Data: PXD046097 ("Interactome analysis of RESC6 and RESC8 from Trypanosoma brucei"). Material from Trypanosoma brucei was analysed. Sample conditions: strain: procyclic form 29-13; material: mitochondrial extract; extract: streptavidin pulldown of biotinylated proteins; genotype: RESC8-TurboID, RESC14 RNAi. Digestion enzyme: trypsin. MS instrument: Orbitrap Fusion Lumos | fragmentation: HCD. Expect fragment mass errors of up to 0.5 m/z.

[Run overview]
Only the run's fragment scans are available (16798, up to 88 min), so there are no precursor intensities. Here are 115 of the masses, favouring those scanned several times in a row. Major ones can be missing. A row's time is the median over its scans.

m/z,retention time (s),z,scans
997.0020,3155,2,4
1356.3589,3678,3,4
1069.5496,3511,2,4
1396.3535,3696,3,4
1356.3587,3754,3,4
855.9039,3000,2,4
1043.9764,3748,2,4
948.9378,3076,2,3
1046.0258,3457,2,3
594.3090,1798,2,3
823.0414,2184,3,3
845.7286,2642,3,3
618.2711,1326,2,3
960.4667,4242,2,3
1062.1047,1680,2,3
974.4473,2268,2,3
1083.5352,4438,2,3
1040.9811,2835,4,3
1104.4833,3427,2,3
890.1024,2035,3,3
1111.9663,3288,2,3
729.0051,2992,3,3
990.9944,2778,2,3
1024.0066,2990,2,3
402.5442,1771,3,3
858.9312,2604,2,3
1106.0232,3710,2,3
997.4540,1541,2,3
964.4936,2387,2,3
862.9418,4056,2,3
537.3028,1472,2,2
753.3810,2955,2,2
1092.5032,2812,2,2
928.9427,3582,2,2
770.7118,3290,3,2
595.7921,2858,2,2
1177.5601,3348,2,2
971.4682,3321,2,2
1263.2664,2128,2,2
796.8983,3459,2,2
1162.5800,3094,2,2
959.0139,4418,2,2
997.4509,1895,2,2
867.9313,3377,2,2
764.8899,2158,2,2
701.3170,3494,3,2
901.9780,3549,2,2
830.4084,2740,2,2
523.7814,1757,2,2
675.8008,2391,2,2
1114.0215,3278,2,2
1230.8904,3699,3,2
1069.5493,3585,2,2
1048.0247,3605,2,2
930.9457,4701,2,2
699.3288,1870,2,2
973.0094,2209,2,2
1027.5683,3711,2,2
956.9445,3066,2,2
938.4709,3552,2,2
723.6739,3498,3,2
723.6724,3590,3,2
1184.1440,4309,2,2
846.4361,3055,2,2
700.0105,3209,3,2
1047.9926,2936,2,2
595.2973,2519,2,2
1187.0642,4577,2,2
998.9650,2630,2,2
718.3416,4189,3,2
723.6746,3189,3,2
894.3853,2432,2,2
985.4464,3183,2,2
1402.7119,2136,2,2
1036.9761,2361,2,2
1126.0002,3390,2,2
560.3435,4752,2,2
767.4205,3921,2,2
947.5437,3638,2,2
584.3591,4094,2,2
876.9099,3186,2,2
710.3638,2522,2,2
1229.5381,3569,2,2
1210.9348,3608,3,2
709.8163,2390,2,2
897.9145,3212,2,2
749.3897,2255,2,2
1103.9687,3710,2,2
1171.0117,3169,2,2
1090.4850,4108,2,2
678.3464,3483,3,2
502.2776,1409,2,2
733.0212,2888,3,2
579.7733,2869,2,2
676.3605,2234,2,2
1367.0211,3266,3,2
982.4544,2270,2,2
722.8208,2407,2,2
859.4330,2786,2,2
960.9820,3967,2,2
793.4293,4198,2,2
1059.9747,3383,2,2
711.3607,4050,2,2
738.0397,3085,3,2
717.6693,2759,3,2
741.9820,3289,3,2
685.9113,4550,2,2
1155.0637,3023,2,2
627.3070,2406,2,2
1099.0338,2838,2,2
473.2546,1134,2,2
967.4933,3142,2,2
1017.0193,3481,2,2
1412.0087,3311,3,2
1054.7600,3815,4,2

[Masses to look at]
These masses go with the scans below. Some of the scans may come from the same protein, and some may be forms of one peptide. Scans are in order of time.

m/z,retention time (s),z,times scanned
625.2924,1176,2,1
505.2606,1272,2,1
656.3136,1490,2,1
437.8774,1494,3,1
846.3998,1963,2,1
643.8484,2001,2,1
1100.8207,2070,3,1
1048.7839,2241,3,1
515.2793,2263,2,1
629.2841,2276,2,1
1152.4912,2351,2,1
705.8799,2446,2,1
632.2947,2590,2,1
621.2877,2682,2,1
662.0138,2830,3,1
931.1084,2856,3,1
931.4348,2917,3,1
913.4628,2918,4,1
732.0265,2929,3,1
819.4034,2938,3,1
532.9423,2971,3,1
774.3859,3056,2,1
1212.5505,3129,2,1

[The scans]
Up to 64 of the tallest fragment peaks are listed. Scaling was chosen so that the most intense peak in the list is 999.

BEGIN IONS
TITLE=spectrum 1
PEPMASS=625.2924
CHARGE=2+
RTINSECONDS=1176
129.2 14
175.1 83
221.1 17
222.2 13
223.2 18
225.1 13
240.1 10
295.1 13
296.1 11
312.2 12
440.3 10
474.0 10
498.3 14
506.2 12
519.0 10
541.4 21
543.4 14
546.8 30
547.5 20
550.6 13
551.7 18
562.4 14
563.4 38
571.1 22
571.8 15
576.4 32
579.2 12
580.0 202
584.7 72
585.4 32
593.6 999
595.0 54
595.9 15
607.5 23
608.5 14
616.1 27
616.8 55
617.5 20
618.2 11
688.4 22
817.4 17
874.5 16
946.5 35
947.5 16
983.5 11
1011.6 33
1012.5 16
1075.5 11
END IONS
Candidate: M(+15.99)REEFTQHR 0.90
Annotated peaks:
175.1,y1+
541.4,y4+
688.4,y5+
946.5,y7+
947.5,y7+ isotope

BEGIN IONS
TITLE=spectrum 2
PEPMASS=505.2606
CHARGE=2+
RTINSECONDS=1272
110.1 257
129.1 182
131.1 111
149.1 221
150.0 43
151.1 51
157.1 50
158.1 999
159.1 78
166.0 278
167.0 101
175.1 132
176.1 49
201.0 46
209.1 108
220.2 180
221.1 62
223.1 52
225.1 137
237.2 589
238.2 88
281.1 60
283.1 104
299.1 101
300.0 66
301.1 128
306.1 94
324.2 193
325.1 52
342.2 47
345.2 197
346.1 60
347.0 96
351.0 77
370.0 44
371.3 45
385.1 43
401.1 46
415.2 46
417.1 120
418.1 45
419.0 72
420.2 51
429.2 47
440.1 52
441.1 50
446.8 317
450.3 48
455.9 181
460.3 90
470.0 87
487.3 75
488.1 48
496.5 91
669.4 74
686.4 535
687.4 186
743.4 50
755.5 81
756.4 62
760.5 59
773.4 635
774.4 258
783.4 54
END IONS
Candidate: VHSPEDVAR 0.99
Annotated peaks:
175.1,y1+
345.2,y3+
460.3,y4+
686.4,y6+
773.4,y7+
455.9,y8++
237.2,b2+
324.2,b3+
157.1,y1-H2O+
669.4,y6-NH3+
446.8,y8-H2O++
220.2,b2-NH3+
306.1,b3-H2O+
209.1,a2+
496.5,precursor-H2O++
110.1,immonium H
687.4,y6+ isotope
774.4,y7+ isotope

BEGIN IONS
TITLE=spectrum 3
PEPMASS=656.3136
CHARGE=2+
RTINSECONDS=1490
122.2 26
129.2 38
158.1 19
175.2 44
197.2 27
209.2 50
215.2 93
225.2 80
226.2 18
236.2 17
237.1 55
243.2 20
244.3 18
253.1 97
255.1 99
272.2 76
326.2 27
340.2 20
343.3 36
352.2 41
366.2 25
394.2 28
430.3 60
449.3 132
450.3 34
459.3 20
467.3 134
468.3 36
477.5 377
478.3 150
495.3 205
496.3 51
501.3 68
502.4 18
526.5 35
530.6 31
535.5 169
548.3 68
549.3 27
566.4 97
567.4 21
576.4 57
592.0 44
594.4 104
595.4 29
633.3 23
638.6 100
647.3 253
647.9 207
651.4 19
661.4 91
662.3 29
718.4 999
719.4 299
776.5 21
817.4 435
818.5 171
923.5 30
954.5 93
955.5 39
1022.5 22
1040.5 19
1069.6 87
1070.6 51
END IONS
Candidate: ELDHVGC(+57.02)ASAPR 0.99
Annotated peaks:
175.2,y1+
272.2,y2+
343.3,y3+
430.3,y4+
501.3,y5+
661.4,y6+
718.4,y7+
817.4,y8+
954.5,y9+
477.5,y9++
1069.6,y10+
535.5,y10++
592.0,y11++
243.2,b2+
495.3,b4+
594.4,b5+
651.4,b6+
1040.5,b10+
158.1,y1-NH3+
255.1,y2-NH3+
225.2,b2-H2O+
340.2,b3-H2O+
576.4,b5-H2O+
633.3,b6-H2O+
1022.5,b10-H2O+
215.2,a2+
467.3,a4+
566.4,a5+
647.3,precursor-H2O++
496.3,b4+ isotope
502.4,y5+ isotope
595.4,b5+ isotope
662.3,y6+ isotope
719.4,y7+ isotope
818.5,y8+ isotope
955.5,y9+ isotope
1070.6,y10+ isotope

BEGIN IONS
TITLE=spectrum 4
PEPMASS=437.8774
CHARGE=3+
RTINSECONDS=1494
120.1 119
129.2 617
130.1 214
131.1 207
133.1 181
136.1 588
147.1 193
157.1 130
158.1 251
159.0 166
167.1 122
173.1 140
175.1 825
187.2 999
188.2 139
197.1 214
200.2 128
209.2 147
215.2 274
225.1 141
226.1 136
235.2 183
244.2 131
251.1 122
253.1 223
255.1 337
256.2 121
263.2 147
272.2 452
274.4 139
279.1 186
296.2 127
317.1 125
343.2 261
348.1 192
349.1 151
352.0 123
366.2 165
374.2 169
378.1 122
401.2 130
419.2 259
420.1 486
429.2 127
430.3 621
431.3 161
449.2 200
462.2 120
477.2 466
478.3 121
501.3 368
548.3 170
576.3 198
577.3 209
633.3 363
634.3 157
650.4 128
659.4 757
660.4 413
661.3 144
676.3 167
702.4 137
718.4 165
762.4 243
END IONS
Same neutral mass as scan 3, at another charge and at about the same time. The peaks in common include that scan's y1+, y2+, y3+, y4+, y5+ and y7+.
Candidate: ELDHVGC(+57.02)ASAPR 0.99
Annotated peaks:
175.1,y1+
272.2,y2+
343.2,y3+
430.3,y4+
501.3,y5+
718.4,y7+
157.1,y1-H2O+
255.1,y2-NH3+
477.2,b4-H2O+
576.3,b5-H2O+
633.3,b6-H2O+
215.2,a2+
431.3,y4+ isotope
478.3,b4-H2O+ isotope
634.3,b6-H2O+ isotope

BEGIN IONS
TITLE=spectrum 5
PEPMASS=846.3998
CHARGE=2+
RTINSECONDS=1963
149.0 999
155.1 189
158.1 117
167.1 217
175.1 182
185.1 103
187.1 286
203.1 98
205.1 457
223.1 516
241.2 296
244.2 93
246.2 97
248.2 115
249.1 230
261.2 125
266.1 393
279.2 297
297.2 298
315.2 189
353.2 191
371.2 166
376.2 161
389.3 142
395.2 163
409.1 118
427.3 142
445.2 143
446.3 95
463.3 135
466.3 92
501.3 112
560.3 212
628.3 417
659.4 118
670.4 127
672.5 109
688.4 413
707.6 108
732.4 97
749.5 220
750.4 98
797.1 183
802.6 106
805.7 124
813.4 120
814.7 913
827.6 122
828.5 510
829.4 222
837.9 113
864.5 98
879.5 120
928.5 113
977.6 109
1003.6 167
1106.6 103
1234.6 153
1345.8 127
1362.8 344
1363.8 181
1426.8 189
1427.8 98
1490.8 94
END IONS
Candidate: HQQQELDSM(+15.99)LAYGR 0.90
Annotated peaks:
175.1,y1+
395.2,y3+
466.3,y4+
813.4,y7+
928.5,y8+
1426.8,y12+
266.1,b2+
879.5,b7+
158.1,y1-NH3+
248.2,b2-H2O+
249.1,b2-NH3+
376.2,b3-H2O+
1427.8,y12+ isotope

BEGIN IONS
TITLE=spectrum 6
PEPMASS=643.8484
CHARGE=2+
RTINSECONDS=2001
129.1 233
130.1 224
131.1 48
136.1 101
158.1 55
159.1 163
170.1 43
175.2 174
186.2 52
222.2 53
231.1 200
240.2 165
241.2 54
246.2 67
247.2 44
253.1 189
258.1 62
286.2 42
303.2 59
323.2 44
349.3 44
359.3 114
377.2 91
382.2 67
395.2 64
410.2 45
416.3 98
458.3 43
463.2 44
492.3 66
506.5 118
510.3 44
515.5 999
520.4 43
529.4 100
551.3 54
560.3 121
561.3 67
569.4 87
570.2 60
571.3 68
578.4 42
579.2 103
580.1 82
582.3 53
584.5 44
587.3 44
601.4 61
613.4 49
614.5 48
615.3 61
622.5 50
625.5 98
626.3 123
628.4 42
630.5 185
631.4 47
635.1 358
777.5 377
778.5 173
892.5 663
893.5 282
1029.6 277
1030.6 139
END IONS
Candidate: EKHDFTILQR 0.99
Annotated peaks:
175.2,y1+
303.2,y2+
416.3,y3+
529.4,y4+
630.5,y5+
777.5,y6+
892.5,y7+
1029.6,y8+
515.5,y8++
258.1,b2+
395.2,b3+
510.3,b4+
158.1,y1-NH3+
286.2,y2-NH3+
613.4,y5-NH3+
506.5,y8-H2O++
240.2,b2-H2O+
377.2,b3-H2O+
492.3,b4-H2O+
635.1,precursor-H2O++
631.4,y5+ isotope
778.5,y6+ isotope
893.5,y7+ isotope
1030.6,y8+ isotope

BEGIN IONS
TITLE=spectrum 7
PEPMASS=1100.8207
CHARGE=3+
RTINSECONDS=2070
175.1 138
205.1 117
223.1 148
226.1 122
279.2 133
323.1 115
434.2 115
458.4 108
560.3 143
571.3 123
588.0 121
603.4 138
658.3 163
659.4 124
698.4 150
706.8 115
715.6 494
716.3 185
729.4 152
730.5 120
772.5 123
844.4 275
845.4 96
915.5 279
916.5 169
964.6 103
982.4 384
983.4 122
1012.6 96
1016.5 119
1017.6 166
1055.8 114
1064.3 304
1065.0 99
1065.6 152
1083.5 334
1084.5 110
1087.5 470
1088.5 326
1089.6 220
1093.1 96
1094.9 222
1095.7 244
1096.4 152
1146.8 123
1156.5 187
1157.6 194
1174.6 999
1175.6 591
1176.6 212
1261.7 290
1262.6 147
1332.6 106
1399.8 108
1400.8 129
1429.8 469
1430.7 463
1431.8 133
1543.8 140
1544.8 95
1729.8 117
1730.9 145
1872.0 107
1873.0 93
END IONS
Candidate: RSENANGDATASPGATAGENPASSGDWASHMQR 0.99
Annotated peaks:
175.1,y1+
434.2,y3+
571.3,y4+
658.3,y5+
1261.7,y11+
1332.6,y12+
1429.8,y13+
715.6,y13++
1543.8,y14+
772.5,y14++
1729.8,y16+
844.4,b8+
1016.5,b10+
1399.8,b15+
1872.0,b20+
1012.6,y8-H2O+
226.1,b2-H2O+
458.4,b9++ or y7++
588.0,b12++ or y10++
729.4,y6+ or b7+
915.5,y7+ or b9+
1064.3,y21++ or b23++
1087.5,y9+ or b11+
1156.5,b12-H2O+ or y10-H2O+
1157.6,b12-NH3+ or y10-NH3+
1174.6,y10+ or b12+
1094.9,precursor-H2O+++
845.4,b8+ isotope
1262.6,y11+ isotope
1430.7,y13+ isotope
1544.8,y14+ isotope
1730.9,y16+ isotope
1873.0,b20+ isotope

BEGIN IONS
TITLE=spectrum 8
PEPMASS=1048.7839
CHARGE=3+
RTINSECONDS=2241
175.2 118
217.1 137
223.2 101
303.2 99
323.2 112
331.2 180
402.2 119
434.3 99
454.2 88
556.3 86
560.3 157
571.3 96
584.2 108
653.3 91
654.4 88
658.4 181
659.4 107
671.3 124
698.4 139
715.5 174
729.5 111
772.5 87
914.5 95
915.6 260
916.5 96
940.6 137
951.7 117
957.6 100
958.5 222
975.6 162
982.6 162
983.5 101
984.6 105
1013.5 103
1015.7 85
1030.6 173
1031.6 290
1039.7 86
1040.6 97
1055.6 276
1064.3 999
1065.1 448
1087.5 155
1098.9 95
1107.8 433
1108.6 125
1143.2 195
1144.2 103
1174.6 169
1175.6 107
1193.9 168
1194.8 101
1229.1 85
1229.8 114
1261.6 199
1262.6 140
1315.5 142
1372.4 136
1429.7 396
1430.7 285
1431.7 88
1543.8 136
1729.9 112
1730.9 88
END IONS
Relative to scan 7, this peptide measures about 156.11 Da lighter. The peaks in common include that scan's y4+, y5+, y11+, y13+, y13++, y14+, y14++ and y16+.
Candidate: SENANGDATASPGATAGENPASSGDWASHMQR 0.99
Annotated peaks:
175.2,y1+
434.3,y3+
571.3,y4+
658.4,y5+
729.5,y6+
915.6,y7+
1030.6,y8+
1087.5,y9+
1174.6,y10+
1261.6,y11+
1429.7,y13+
715.5,y13++
1543.8,y14+
772.5,y14++
1729.9,y16+
951.7,y18++
1015.7,y20++
1064.3,y21++
1107.8,y22++
1143.2,y23++
1193.9,y24++
1229.1,y25++
1372.4,y28++
217.1,b2+
331.2,b3+
402.2,b4+
556.3,b6-NH3+
671.3,b7-NH3+
303.2,y2+ or a3+
916.5,y7+ isotope
1175.6,y10+ isotope
1262.6,y11+ isotope
1430.7,y13+ isotope
1730.9,y16+ isotope

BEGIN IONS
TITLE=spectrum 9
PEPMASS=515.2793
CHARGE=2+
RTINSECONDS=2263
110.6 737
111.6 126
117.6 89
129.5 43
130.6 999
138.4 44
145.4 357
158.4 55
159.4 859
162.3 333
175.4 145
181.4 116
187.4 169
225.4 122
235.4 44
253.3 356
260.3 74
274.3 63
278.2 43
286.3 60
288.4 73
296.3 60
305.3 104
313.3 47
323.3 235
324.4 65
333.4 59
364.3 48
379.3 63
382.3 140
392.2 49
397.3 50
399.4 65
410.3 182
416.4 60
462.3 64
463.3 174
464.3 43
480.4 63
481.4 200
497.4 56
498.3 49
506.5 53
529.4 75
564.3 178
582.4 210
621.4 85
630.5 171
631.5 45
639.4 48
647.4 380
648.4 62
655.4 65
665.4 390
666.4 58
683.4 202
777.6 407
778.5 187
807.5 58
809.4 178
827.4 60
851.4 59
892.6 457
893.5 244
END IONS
Against scan 6, this peptide measures about 257.14 Da lighter. Shared peaks include that scan's y1+, y3+, y4+, y5+, y6+ and y7+. Moved by the same mass: scan 6's b4+ to 253.3 (b2+ here).
Candidate: HDFTILQR 0.99
Annotated peaks:
175.4,y1+
416.4,y3+
529.4,y4+
630.5,y5+
777.6,y6+
892.6,y7+
253.3,b2+
286.3,y2-NH3+
399.4,y3-NH3+
382.3,b3-H2O+
506.5,precursor-H2O++
631.5,y5+ isotope
778.5,y6+ isotope
893.5,y7+ isotope

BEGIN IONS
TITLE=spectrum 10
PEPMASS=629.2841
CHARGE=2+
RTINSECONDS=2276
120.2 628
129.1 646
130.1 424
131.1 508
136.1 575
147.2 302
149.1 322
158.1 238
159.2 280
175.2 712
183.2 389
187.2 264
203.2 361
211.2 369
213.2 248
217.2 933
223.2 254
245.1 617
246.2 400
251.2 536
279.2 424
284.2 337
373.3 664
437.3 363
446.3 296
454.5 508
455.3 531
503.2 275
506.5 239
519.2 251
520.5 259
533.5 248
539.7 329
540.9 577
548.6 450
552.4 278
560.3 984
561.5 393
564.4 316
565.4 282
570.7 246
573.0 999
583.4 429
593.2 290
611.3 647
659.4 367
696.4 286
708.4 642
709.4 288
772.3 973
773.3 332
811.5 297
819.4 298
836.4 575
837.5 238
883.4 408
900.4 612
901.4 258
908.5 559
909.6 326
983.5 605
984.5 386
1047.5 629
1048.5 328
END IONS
Candidate: IPFQGYDM(+15.99)DR 0.99
Annotated peaks:
175.2,y1+
437.3,y3+
552.4,y4+
772.3,y6+
900.4,y7+
1047.5,y8+
573.0,y9++
211.2,b2+
158.1,y1-NH3+
183.2,a2+
120.2,immonium F
136.1,immonium Y
773.3,y6+ isotope
901.4,y7+ isotope
1048.5,y8+ isotope

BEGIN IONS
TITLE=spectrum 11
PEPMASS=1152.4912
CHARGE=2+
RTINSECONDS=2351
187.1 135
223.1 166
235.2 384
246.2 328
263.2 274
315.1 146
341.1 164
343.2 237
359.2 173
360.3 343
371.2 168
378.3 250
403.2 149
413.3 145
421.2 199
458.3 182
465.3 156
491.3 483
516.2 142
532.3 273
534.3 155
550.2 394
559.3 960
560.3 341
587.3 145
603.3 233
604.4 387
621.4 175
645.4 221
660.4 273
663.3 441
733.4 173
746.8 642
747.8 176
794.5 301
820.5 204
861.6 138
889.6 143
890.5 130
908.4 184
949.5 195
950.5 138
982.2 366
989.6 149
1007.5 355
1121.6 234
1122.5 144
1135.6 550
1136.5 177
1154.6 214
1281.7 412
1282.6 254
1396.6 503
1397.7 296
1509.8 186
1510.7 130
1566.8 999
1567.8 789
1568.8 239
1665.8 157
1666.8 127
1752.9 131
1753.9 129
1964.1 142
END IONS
Candidate: YVDSSSVGLDC(+57.02)GDEC(+57.02)TPSEVK 0.99
Annotated peaks:
246.2,y2+
559.3,y5+
660.4,y6+
820.5,y7+
949.5,y8+
1121.6,y10+
1281.7,y11+
1396.6,y12+
1509.8,y13+
1566.8,y14+
1665.8,y15+
1752.9,y16+
263.2,b2+
378.3,b3+
465.3,b4+
908.4,b9+
360.3,b3-H2O+
534.3,b5-H2O+
621.4,b6-H2O+
235.2,a2+
560.3,y5+ isotope
950.5,y8+ isotope
1122.5,y10+ isotope
1282.6,y11+ isotope
1397.7,y12+ isotope
1510.7,y13+ isotope
1567.8,y14+ isotope
1666.8,y15+ isotope
1753.9,y16+ isotope

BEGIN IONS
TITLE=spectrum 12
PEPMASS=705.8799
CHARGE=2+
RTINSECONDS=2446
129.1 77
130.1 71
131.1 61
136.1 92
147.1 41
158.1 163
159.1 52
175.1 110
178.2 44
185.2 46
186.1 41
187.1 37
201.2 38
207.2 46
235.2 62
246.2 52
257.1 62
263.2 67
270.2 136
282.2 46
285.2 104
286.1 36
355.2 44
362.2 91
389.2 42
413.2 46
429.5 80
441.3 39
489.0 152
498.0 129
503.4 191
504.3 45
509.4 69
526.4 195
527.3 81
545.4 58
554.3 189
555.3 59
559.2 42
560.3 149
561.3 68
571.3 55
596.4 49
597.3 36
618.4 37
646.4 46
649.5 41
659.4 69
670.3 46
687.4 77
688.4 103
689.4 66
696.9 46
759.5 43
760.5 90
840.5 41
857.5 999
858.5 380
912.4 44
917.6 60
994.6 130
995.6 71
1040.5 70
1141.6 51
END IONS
Candidate: LGVFHPAADLSQR 0.99
Annotated peaks:
175.1,y1+
503.4,y4+
618.4,y5+
760.5,y7+
857.5,y8+
994.6,y9+
498.0,y9++
1141.6,y10+
649.5,y12++
270.2,b3+
554.3,b5+
158.1,y1-NH3+
285.2,y2-H2O+
840.5,y8-NH3+
489.0,y9-H2O++
389.2,a4+
526.4,a5+
696.9,precursor-H2O++
504.3,y4+ isotope
555.3,b5+ isotope
858.5,y8+ isotope
995.6,y9+ isotope

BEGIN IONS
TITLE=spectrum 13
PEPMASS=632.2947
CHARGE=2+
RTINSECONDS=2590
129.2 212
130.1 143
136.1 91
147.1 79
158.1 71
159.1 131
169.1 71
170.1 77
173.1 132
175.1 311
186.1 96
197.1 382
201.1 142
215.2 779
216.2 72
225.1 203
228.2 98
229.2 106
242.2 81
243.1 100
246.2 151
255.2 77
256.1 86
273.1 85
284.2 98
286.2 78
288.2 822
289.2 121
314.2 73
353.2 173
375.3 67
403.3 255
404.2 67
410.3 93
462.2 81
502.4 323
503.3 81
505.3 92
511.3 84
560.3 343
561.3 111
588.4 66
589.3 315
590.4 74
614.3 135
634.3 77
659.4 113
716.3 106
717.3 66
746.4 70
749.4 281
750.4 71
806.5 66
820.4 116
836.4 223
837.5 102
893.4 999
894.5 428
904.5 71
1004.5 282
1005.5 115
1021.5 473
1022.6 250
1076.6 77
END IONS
Candidate: EIQGSC(+57.02)WDLR 0.99
Annotated peaks:
175.1,y1+
288.2,y2+
403.3,y3+
589.3,y4+
749.4,y5+
375.3,y5++
836.4,y6+
893.4,y7+
1021.5,y8+
511.3,y8++
243.1,b2+
158.1,y1-NH3+
1004.5,y8-NH3+
502.4,y8-H2O++
225.1,b2-H2O+
353.2,b3-H2O+
410.3,b4-H2O+
215.2,a2+
159.1,immonium W
404.2,y3+ isotope
590.4,y4+ isotope
750.4,y5+ isotope
837.5,y6+ isotope
894.5,y7+ isotope
1005.5,y8-NH3+ isotope
1022.6,y8+ isotope

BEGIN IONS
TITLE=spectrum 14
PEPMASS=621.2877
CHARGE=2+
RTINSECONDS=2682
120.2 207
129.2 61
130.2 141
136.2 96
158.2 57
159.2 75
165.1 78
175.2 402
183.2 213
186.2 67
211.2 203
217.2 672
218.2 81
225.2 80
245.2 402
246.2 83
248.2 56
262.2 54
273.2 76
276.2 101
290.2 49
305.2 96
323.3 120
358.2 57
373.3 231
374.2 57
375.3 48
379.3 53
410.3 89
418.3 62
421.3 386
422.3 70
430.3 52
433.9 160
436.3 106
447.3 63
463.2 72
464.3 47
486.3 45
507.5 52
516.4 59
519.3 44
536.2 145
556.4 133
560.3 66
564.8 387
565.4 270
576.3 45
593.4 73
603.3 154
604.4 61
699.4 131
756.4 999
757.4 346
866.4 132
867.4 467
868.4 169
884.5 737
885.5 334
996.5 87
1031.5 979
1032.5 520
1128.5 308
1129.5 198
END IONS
Relative to scan 10, the neutral mass is about 15.99 Da lighter. Shared peaks include that scan's b2+ and y1+. Moved by the same mass: scan 10's y3+ to 421.3, y4+ to 536.2, y6+ to 756.4, y7+ to 884.5, y8+ to 1031.5.
Candidate: IPFQGYDMDR 0.99
Annotated peaks:
175.2,y1+
290.2,y2+
421.3,y3+
536.2,y4+
699.4,y5+
756.4,y6+
884.5,y7+
1031.5,y8+
516.4,y8++
1128.5,y9+
564.8,y9++
211.2,b2+
358.2,b3+
486.3,b4+
158.2,y1-NH3+
273.2,y2-NH3+
519.3,y4-NH3+
866.4,y7-H2O+
867.4,y7-NH3+
433.9,y7-H2O++
183.2,a2+
120.2,immonium F
136.2,immonium Y
422.3,y3+ isotope
757.4,y6+ isotope
868.4,y7-NH3+ isotope
885.5,y7+ isotope
1032.5,y8+ isotope
1129.5,y9+ isotope

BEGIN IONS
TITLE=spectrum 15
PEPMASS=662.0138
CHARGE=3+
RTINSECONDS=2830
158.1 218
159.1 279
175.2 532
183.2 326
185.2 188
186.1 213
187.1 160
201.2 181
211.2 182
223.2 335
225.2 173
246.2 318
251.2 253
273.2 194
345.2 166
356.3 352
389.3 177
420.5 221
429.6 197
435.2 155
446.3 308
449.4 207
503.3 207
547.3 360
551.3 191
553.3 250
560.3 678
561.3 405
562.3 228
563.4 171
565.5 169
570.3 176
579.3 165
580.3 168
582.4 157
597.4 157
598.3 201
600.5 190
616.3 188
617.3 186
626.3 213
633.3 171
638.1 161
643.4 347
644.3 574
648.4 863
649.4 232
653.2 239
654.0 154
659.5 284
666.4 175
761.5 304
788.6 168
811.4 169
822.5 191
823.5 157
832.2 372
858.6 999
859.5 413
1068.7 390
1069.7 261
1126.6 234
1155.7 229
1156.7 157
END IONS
Candidate: YSIAEQHSPLPLTTGVDR 0.99
Annotated peaks:
175.2,y1+
389.3,y3+
446.3,y4+
547.3,y5+
648.4,y6+
761.5,y7+
858.6,y8+
1068.7,y10+
1155.7,y11+
251.2,b2+
435.2,b4+
1126.6,b10+
273.2,y2-NH3+
638.1,y12-H2O++
223.2,a2+
649.4,y6+ isotope
859.5,y8+ isotope
1069.7,y10+ isotope
1156.7,y11+ isotope

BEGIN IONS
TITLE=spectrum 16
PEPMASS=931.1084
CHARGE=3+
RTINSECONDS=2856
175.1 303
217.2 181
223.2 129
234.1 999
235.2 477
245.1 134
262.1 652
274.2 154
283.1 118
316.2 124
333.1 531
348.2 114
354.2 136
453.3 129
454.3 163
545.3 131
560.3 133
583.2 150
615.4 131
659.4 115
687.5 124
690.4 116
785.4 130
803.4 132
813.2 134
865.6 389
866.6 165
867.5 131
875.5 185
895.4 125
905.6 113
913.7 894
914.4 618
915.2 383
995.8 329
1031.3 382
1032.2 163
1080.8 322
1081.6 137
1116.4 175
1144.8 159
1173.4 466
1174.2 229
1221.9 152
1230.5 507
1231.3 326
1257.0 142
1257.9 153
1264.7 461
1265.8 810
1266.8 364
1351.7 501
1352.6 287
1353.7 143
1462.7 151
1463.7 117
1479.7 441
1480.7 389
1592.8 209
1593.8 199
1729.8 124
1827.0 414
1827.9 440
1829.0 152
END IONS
Candidate: NFANGGAVAYPHIQSPYEYEEAAHR 0.99
Annotated peaks:
175.1,y1+
454.3,y4+
583.2,y5+
875.5,y7+
1264.7,y10+
1351.7,y11+
1479.7,y12+
1592.8,y13+
1729.8,y14+
865.6,y14++
1827.0,y15+
914.4,y15++
995.8,y16++
1031.3,y17++
1080.8,y18++
1116.4,y19++
1144.8,y20++
1173.4,y21++
1230.5,y22++
1265.8,y23++
262.1,b2+
333.1,b3+
813.2,b16++
1462.7,y12-NH3+
245.1,b2-NH3+
316.2,b3-NH3+
615.4,b7-NH3+
785.4,b9-NH3+
234.1,a2+
1352.6,y11+ isotope
1463.7,y12-NH3+ isotope
1480.7,y12+ isotope
1593.8,y13+ isotope
1827.9,y15+ isotope

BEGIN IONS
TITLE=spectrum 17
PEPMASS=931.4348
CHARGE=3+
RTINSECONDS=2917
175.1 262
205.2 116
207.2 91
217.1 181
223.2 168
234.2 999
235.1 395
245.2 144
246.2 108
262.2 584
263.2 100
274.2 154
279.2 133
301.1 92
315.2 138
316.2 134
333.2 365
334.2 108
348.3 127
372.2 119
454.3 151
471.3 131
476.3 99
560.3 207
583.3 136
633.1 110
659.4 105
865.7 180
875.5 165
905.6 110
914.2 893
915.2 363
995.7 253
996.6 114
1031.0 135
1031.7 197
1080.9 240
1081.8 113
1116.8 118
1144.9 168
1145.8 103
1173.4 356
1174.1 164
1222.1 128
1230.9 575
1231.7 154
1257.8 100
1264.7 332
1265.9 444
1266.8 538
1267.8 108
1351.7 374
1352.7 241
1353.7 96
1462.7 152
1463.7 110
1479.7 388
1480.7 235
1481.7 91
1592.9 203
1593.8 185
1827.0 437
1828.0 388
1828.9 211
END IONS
Relative to scan 16, this peptide measures about 0.98 Da heavier. The peaks in common include that scan's y15++, y16++, y17++, y18++, y20++, y21++, y22++ and y23++.
Candidate: NFAN(+0.98)GGAVAYPHIQSPYEYEEAAHR 0.80 or NFANGGAVAYPHIQ(+0.98)SPYEYEEAAHR 0.10
The site of the modification is ambiguous.
Annotated peaks, taking the likeliest candidate:
175.1,y1+
454.3,y4+
583.3,y5+
875.5,y7+
1264.7,y10+
633.1,y10++
1351.7,y11+
1479.7,y12+
1592.9,y13+
865.7,y14++
1827.0,y15+
914.2,y15++
995.7,y16++
1031.0,y17++
1080.9,y18++
1144.9,y20++
1173.4,y21++
1230.9,y22++
1265.9,y23++
262.2,b2+
333.2,b3+
1462.7,y12-NH3+
245.2,b2-NH3+
315.2,b3-H2O+
234.2,a2+
1352.7,y11+ isotope
1463.7,y12-NH3+ isotope
1480.7,y12+ isotope
1593.8,y13+ isotope
1828.0,y15+ isotope

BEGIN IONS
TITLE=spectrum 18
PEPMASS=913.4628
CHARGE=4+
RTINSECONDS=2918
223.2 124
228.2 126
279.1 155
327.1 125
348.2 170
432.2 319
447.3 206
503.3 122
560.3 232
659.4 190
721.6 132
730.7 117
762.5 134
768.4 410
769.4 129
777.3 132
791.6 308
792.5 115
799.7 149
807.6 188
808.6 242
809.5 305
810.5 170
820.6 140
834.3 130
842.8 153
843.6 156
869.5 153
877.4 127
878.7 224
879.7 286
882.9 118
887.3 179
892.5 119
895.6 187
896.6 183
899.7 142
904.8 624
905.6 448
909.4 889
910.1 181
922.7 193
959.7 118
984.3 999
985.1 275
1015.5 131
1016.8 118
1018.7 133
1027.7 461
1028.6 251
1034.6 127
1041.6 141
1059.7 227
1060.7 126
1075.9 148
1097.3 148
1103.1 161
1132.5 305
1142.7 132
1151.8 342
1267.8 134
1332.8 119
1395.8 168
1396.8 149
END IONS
Candidate: QQAVADRYSIAEQHSPLPLTTGVDRDALDEAQR 0.90
Annotated peaks:
503.3,y4+
984.3,y18++
1027.7,y19++
1075.9,y29+++
1132.5,b10+
1332.8,b12+
799.7,b14++
909.4,precursor-H2O++++

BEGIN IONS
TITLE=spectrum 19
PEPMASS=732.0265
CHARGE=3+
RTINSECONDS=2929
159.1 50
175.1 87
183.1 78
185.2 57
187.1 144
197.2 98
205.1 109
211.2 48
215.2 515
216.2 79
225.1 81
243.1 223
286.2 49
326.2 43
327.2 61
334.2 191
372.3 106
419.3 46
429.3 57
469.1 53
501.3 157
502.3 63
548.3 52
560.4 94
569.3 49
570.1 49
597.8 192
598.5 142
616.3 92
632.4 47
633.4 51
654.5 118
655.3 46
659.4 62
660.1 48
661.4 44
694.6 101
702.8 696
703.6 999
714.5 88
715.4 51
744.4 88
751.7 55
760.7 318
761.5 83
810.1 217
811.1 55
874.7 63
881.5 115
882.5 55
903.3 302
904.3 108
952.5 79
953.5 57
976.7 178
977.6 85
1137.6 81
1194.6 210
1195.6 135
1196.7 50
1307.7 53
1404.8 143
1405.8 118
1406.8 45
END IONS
Candidate: ELFGEVDPLGGQAHKDYYR 0.99
Annotated peaks:
175.1,y1+
501.3,y3+
616.3,y4+
744.4,y5+
881.5,y6+
952.5,y7+
1137.6,y9+
569.3,y9++
1194.6,y10+
597.8,y10++
1307.7,y11+
654.5,y11++
1404.8,y12+
702.8,y12++
760.7,y13++
810.1,y14++
874.7,y15++
903.3,y16++
976.7,y17++
243.1,b2+
560.4,y9-H2O++
225.1,b2-H2O+
372.3,b3-H2O+
429.3,b4-H2O+
215.2,a2+
419.3,a4+
548.3,a5+
502.3,y3+ isotope
882.5,y6+ isotope
953.5,y7+ isotope
1195.6,y10+ isotope
1405.8,y12+ isotope

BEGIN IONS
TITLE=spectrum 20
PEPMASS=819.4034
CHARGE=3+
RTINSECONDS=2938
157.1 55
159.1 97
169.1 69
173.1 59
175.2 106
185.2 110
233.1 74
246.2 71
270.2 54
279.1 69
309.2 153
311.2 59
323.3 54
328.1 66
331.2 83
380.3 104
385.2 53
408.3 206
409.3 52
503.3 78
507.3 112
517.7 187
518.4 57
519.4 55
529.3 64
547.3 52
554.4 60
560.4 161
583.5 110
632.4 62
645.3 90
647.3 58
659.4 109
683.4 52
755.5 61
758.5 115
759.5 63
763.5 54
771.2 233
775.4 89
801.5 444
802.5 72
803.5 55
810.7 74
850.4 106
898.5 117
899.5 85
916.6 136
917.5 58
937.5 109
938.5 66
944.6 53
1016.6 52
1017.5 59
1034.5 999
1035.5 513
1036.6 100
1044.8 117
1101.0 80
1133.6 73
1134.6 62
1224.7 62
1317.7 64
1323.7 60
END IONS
Candidate: GTPYGAQQLPPNVVPSSMEEAQR 0.99
Annotated peaks:
175.2,y1+
503.3,y4+
632.4,y5+
763.5,y6+
850.4,y7+
937.5,y8+
1034.5,y9+
1133.6,y10+
771.2,y14++
1101.0,y20++
159.1,b2+
547.3,b6+
916.6,b9+
507.3,b10++
1224.7,b12+
1323.7,b13+
157.1,y1-H2O+
1016.6,y9-H2O+
1017.5,y9-NH3+
529.3,b6-H2O+
898.5,b9-H2O+
647.3,a7+
775.4,a8+
917.5,b9+ isotope
938.5,y8+ isotope
1035.5,y9+ isotope
1134.6,y10+ isotope

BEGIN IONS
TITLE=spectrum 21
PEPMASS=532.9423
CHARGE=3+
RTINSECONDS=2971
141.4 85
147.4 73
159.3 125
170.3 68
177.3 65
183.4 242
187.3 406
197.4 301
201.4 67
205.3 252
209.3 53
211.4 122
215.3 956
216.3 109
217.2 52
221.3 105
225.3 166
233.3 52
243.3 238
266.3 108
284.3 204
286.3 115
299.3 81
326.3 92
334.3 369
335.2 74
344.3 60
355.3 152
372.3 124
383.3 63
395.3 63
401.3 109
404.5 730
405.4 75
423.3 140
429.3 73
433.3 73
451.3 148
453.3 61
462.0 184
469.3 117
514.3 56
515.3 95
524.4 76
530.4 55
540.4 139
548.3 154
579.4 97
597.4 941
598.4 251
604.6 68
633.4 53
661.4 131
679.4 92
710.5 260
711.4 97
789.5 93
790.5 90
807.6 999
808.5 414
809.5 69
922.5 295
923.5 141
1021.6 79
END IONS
Against scan 19, this peptide measures about 597.25 Da lighter. Recurring here: that scan's b2+. Shifted by that mass, divided by the ion's charge: that scan's y6+ to 284.3 (y2+ here), y7+ to 355.3 (y3+ here), y9+ to 540.4 (y5+ here), y10+ to 597.4 (y6+ here), y10++ to 299.3 (y6++ here).
Candidate: ELFGEVDPLGGQAHK 0.99
Annotated peaks:
284.3,y2+
355.3,y3+
540.4,y5+
597.4,y6+
299.3,y6++
710.5,y7+
807.6,y8+
404.5,y8++
922.5,y9+
462.0,y9++
1021.6,y10+
604.6,y12++
243.3,b2+
266.3,y2-H2O+
579.4,y6-H2O+
225.3,b2-H2O+
372.3,b3-H2O+
429.3,b4-H2O+
215.3,a2+
598.4,y6+ isotope
711.4,y7+ isotope
808.5,y8+ isotope
923.5,y9+ isotope

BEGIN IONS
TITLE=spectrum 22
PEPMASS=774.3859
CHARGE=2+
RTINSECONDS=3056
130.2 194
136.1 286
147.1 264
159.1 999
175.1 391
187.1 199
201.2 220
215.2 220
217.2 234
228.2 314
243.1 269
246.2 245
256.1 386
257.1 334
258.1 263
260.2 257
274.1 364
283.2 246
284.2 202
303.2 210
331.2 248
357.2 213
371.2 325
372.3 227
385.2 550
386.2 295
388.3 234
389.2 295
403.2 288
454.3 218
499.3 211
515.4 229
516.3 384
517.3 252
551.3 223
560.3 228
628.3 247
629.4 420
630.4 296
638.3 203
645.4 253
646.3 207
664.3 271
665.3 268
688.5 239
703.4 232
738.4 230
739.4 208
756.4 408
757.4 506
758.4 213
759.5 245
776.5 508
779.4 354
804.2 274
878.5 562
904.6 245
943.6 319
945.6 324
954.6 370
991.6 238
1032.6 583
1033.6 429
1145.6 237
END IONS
Candidate: WSELSGEELEQLK 0.99
Annotated peaks:
147.1,y1+
260.2,y2+
388.3,y3+
517.3,y4+
759.5,y6+
945.6,y8+
1032.6,y9+
1145.6,y10+
274.1,b2+
403.2,b3+
516.3,b4+
130.2,y1-NH3+
256.1,b2-H2O+
385.2,b3-H2O+
246.2,a2+
499.3,y4-H2O+ or b4-NH3+
1033.6,y9+ isotope

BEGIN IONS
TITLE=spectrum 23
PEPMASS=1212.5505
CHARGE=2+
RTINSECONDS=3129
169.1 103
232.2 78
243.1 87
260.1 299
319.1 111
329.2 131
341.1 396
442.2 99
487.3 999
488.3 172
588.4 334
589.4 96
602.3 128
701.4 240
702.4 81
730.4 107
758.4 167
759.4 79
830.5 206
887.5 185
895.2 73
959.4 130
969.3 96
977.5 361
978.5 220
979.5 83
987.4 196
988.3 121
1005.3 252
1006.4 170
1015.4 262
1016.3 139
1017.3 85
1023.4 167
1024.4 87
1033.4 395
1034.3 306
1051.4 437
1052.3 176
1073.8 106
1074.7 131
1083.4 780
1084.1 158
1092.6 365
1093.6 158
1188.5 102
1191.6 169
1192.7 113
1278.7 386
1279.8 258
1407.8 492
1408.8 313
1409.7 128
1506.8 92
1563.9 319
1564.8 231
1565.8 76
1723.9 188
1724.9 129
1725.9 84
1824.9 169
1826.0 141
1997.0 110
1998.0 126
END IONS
Candidate: VC(+57.02)PAGDTC(+57.02)GVESVDFELTPAGSR 0.99
Annotated peaks:
319.1,y3+
487.3,y5+
588.4,y6+
830.5,y8+
977.5,y9+
1092.6,y10+
1191.6,y11+
1278.7,y12+
1407.8,y13+
1506.8,y14+
1563.9,y15+
1723.9,y16+
1824.9,y17+
1997.0,y19+
1083.4,y21++
260.1,b2+
232.2,a2+
329.2,a3+
701.4,y7+ or b7+
488.3,y5+ isotope
589.4,y6+ isotope
978.5,y9+ isotope
1093.6,y10+ isotope
1192.7,y11+ isotope
1279.8,y12+ isotope
1408.8,y13+ isotope
1564.8,y15+ isotope
1724.9,y16+ isotope
1826.0,y17+ isotope
1998.0,y19+ isotope

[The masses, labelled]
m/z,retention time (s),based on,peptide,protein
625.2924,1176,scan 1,M(+15.99)REEFTQHR,30M24.380
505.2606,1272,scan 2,VHSPEDVAR,Uncharacterized protein (Q38B62)
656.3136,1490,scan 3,ELDHVGC(+57.02)ASAPR,Uncharacterized protein (Q38B62)
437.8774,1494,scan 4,ELDHVGC(+57.02)ASAPR,Uncharacterized protein (Q38B62)
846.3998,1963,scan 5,HQQQELDSM(+15.99)LAYGR,Uncharacterized protein (Q38B62)
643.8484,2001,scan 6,EKHDFTILQR,30M24.380
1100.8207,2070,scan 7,RSENANGDATASPGATAGENPASSGDWASHMQR,30M24.380
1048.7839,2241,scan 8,SENANGDATASPGATAGENPASSGDWASHMQR,30M24.380
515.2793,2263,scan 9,HDFTILQR,30M24.380
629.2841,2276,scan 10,IPFQGYDM(+15.99)DR,30M24.380
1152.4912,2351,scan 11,YVDSSSVGLDC(+57.02)GDEC(+57.02)TPSEVK,Uncharacterized protein (Q38B62)
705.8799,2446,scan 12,LGVFHPAADLSQR,Uncharacterized protein (Q38B62)
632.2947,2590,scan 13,EIQGSC(+57.02)WDLR,Uncharacterized protein (Q38B62)
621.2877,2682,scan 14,IPFQGYDMDR,30M24.380
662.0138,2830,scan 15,YSIAEQHSPLPLTTGVDR,30M24.380
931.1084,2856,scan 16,NFANGGAVAYPHIQSPYEYEEAAHR,30M24.380
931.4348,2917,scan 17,NFAN(+0.98)GGAVAYPHIQSPYEYEEAAHR (site uncertain),30M24.380
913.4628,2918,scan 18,QQAVADRYSIAEQHSPLPLTTGVDRDALDEAQR,30M24.380
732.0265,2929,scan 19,ELFGEVDPLGGQAHKDYYR,30M24.380
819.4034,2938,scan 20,GTPYGAQQLPPNVVPSSMEEAQR,30M24.380
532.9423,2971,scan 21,ELFGEVDPLGGQAHK,30M24.380
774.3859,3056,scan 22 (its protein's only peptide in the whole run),WSELSGEELEQLK,Enkurin domain-containing protein (Q385T0) (rests on one peptide)
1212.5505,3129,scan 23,VC(+57.02)PAGDTC(+57.02)GVESVDFELTPAGSR,Uncharacterized protein (Q38B62)

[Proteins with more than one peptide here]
- Scans 1, 6, 7, 8, 9, 10, 14, 15, 16, 17, 18, 19, 20 and 21: 12 peptides of Uncharacterized protein (30M24.380, Q586P5). These scans cover residues 46-97, 111-135, 146-154, 208-240, 265-274, 278-287 and 294-316 of its 1181 residues.
- Scans 2, 3, 4, 5, 11, 12, 13 and 23: 7 peptides of Uncharacterized protein (Tb10.70.1620, Q38B62). These scans cover residues 67-78, 289-311, 349-369, 608-620, 872-885, 908-916 and 1189-1198 of its 1361 residues.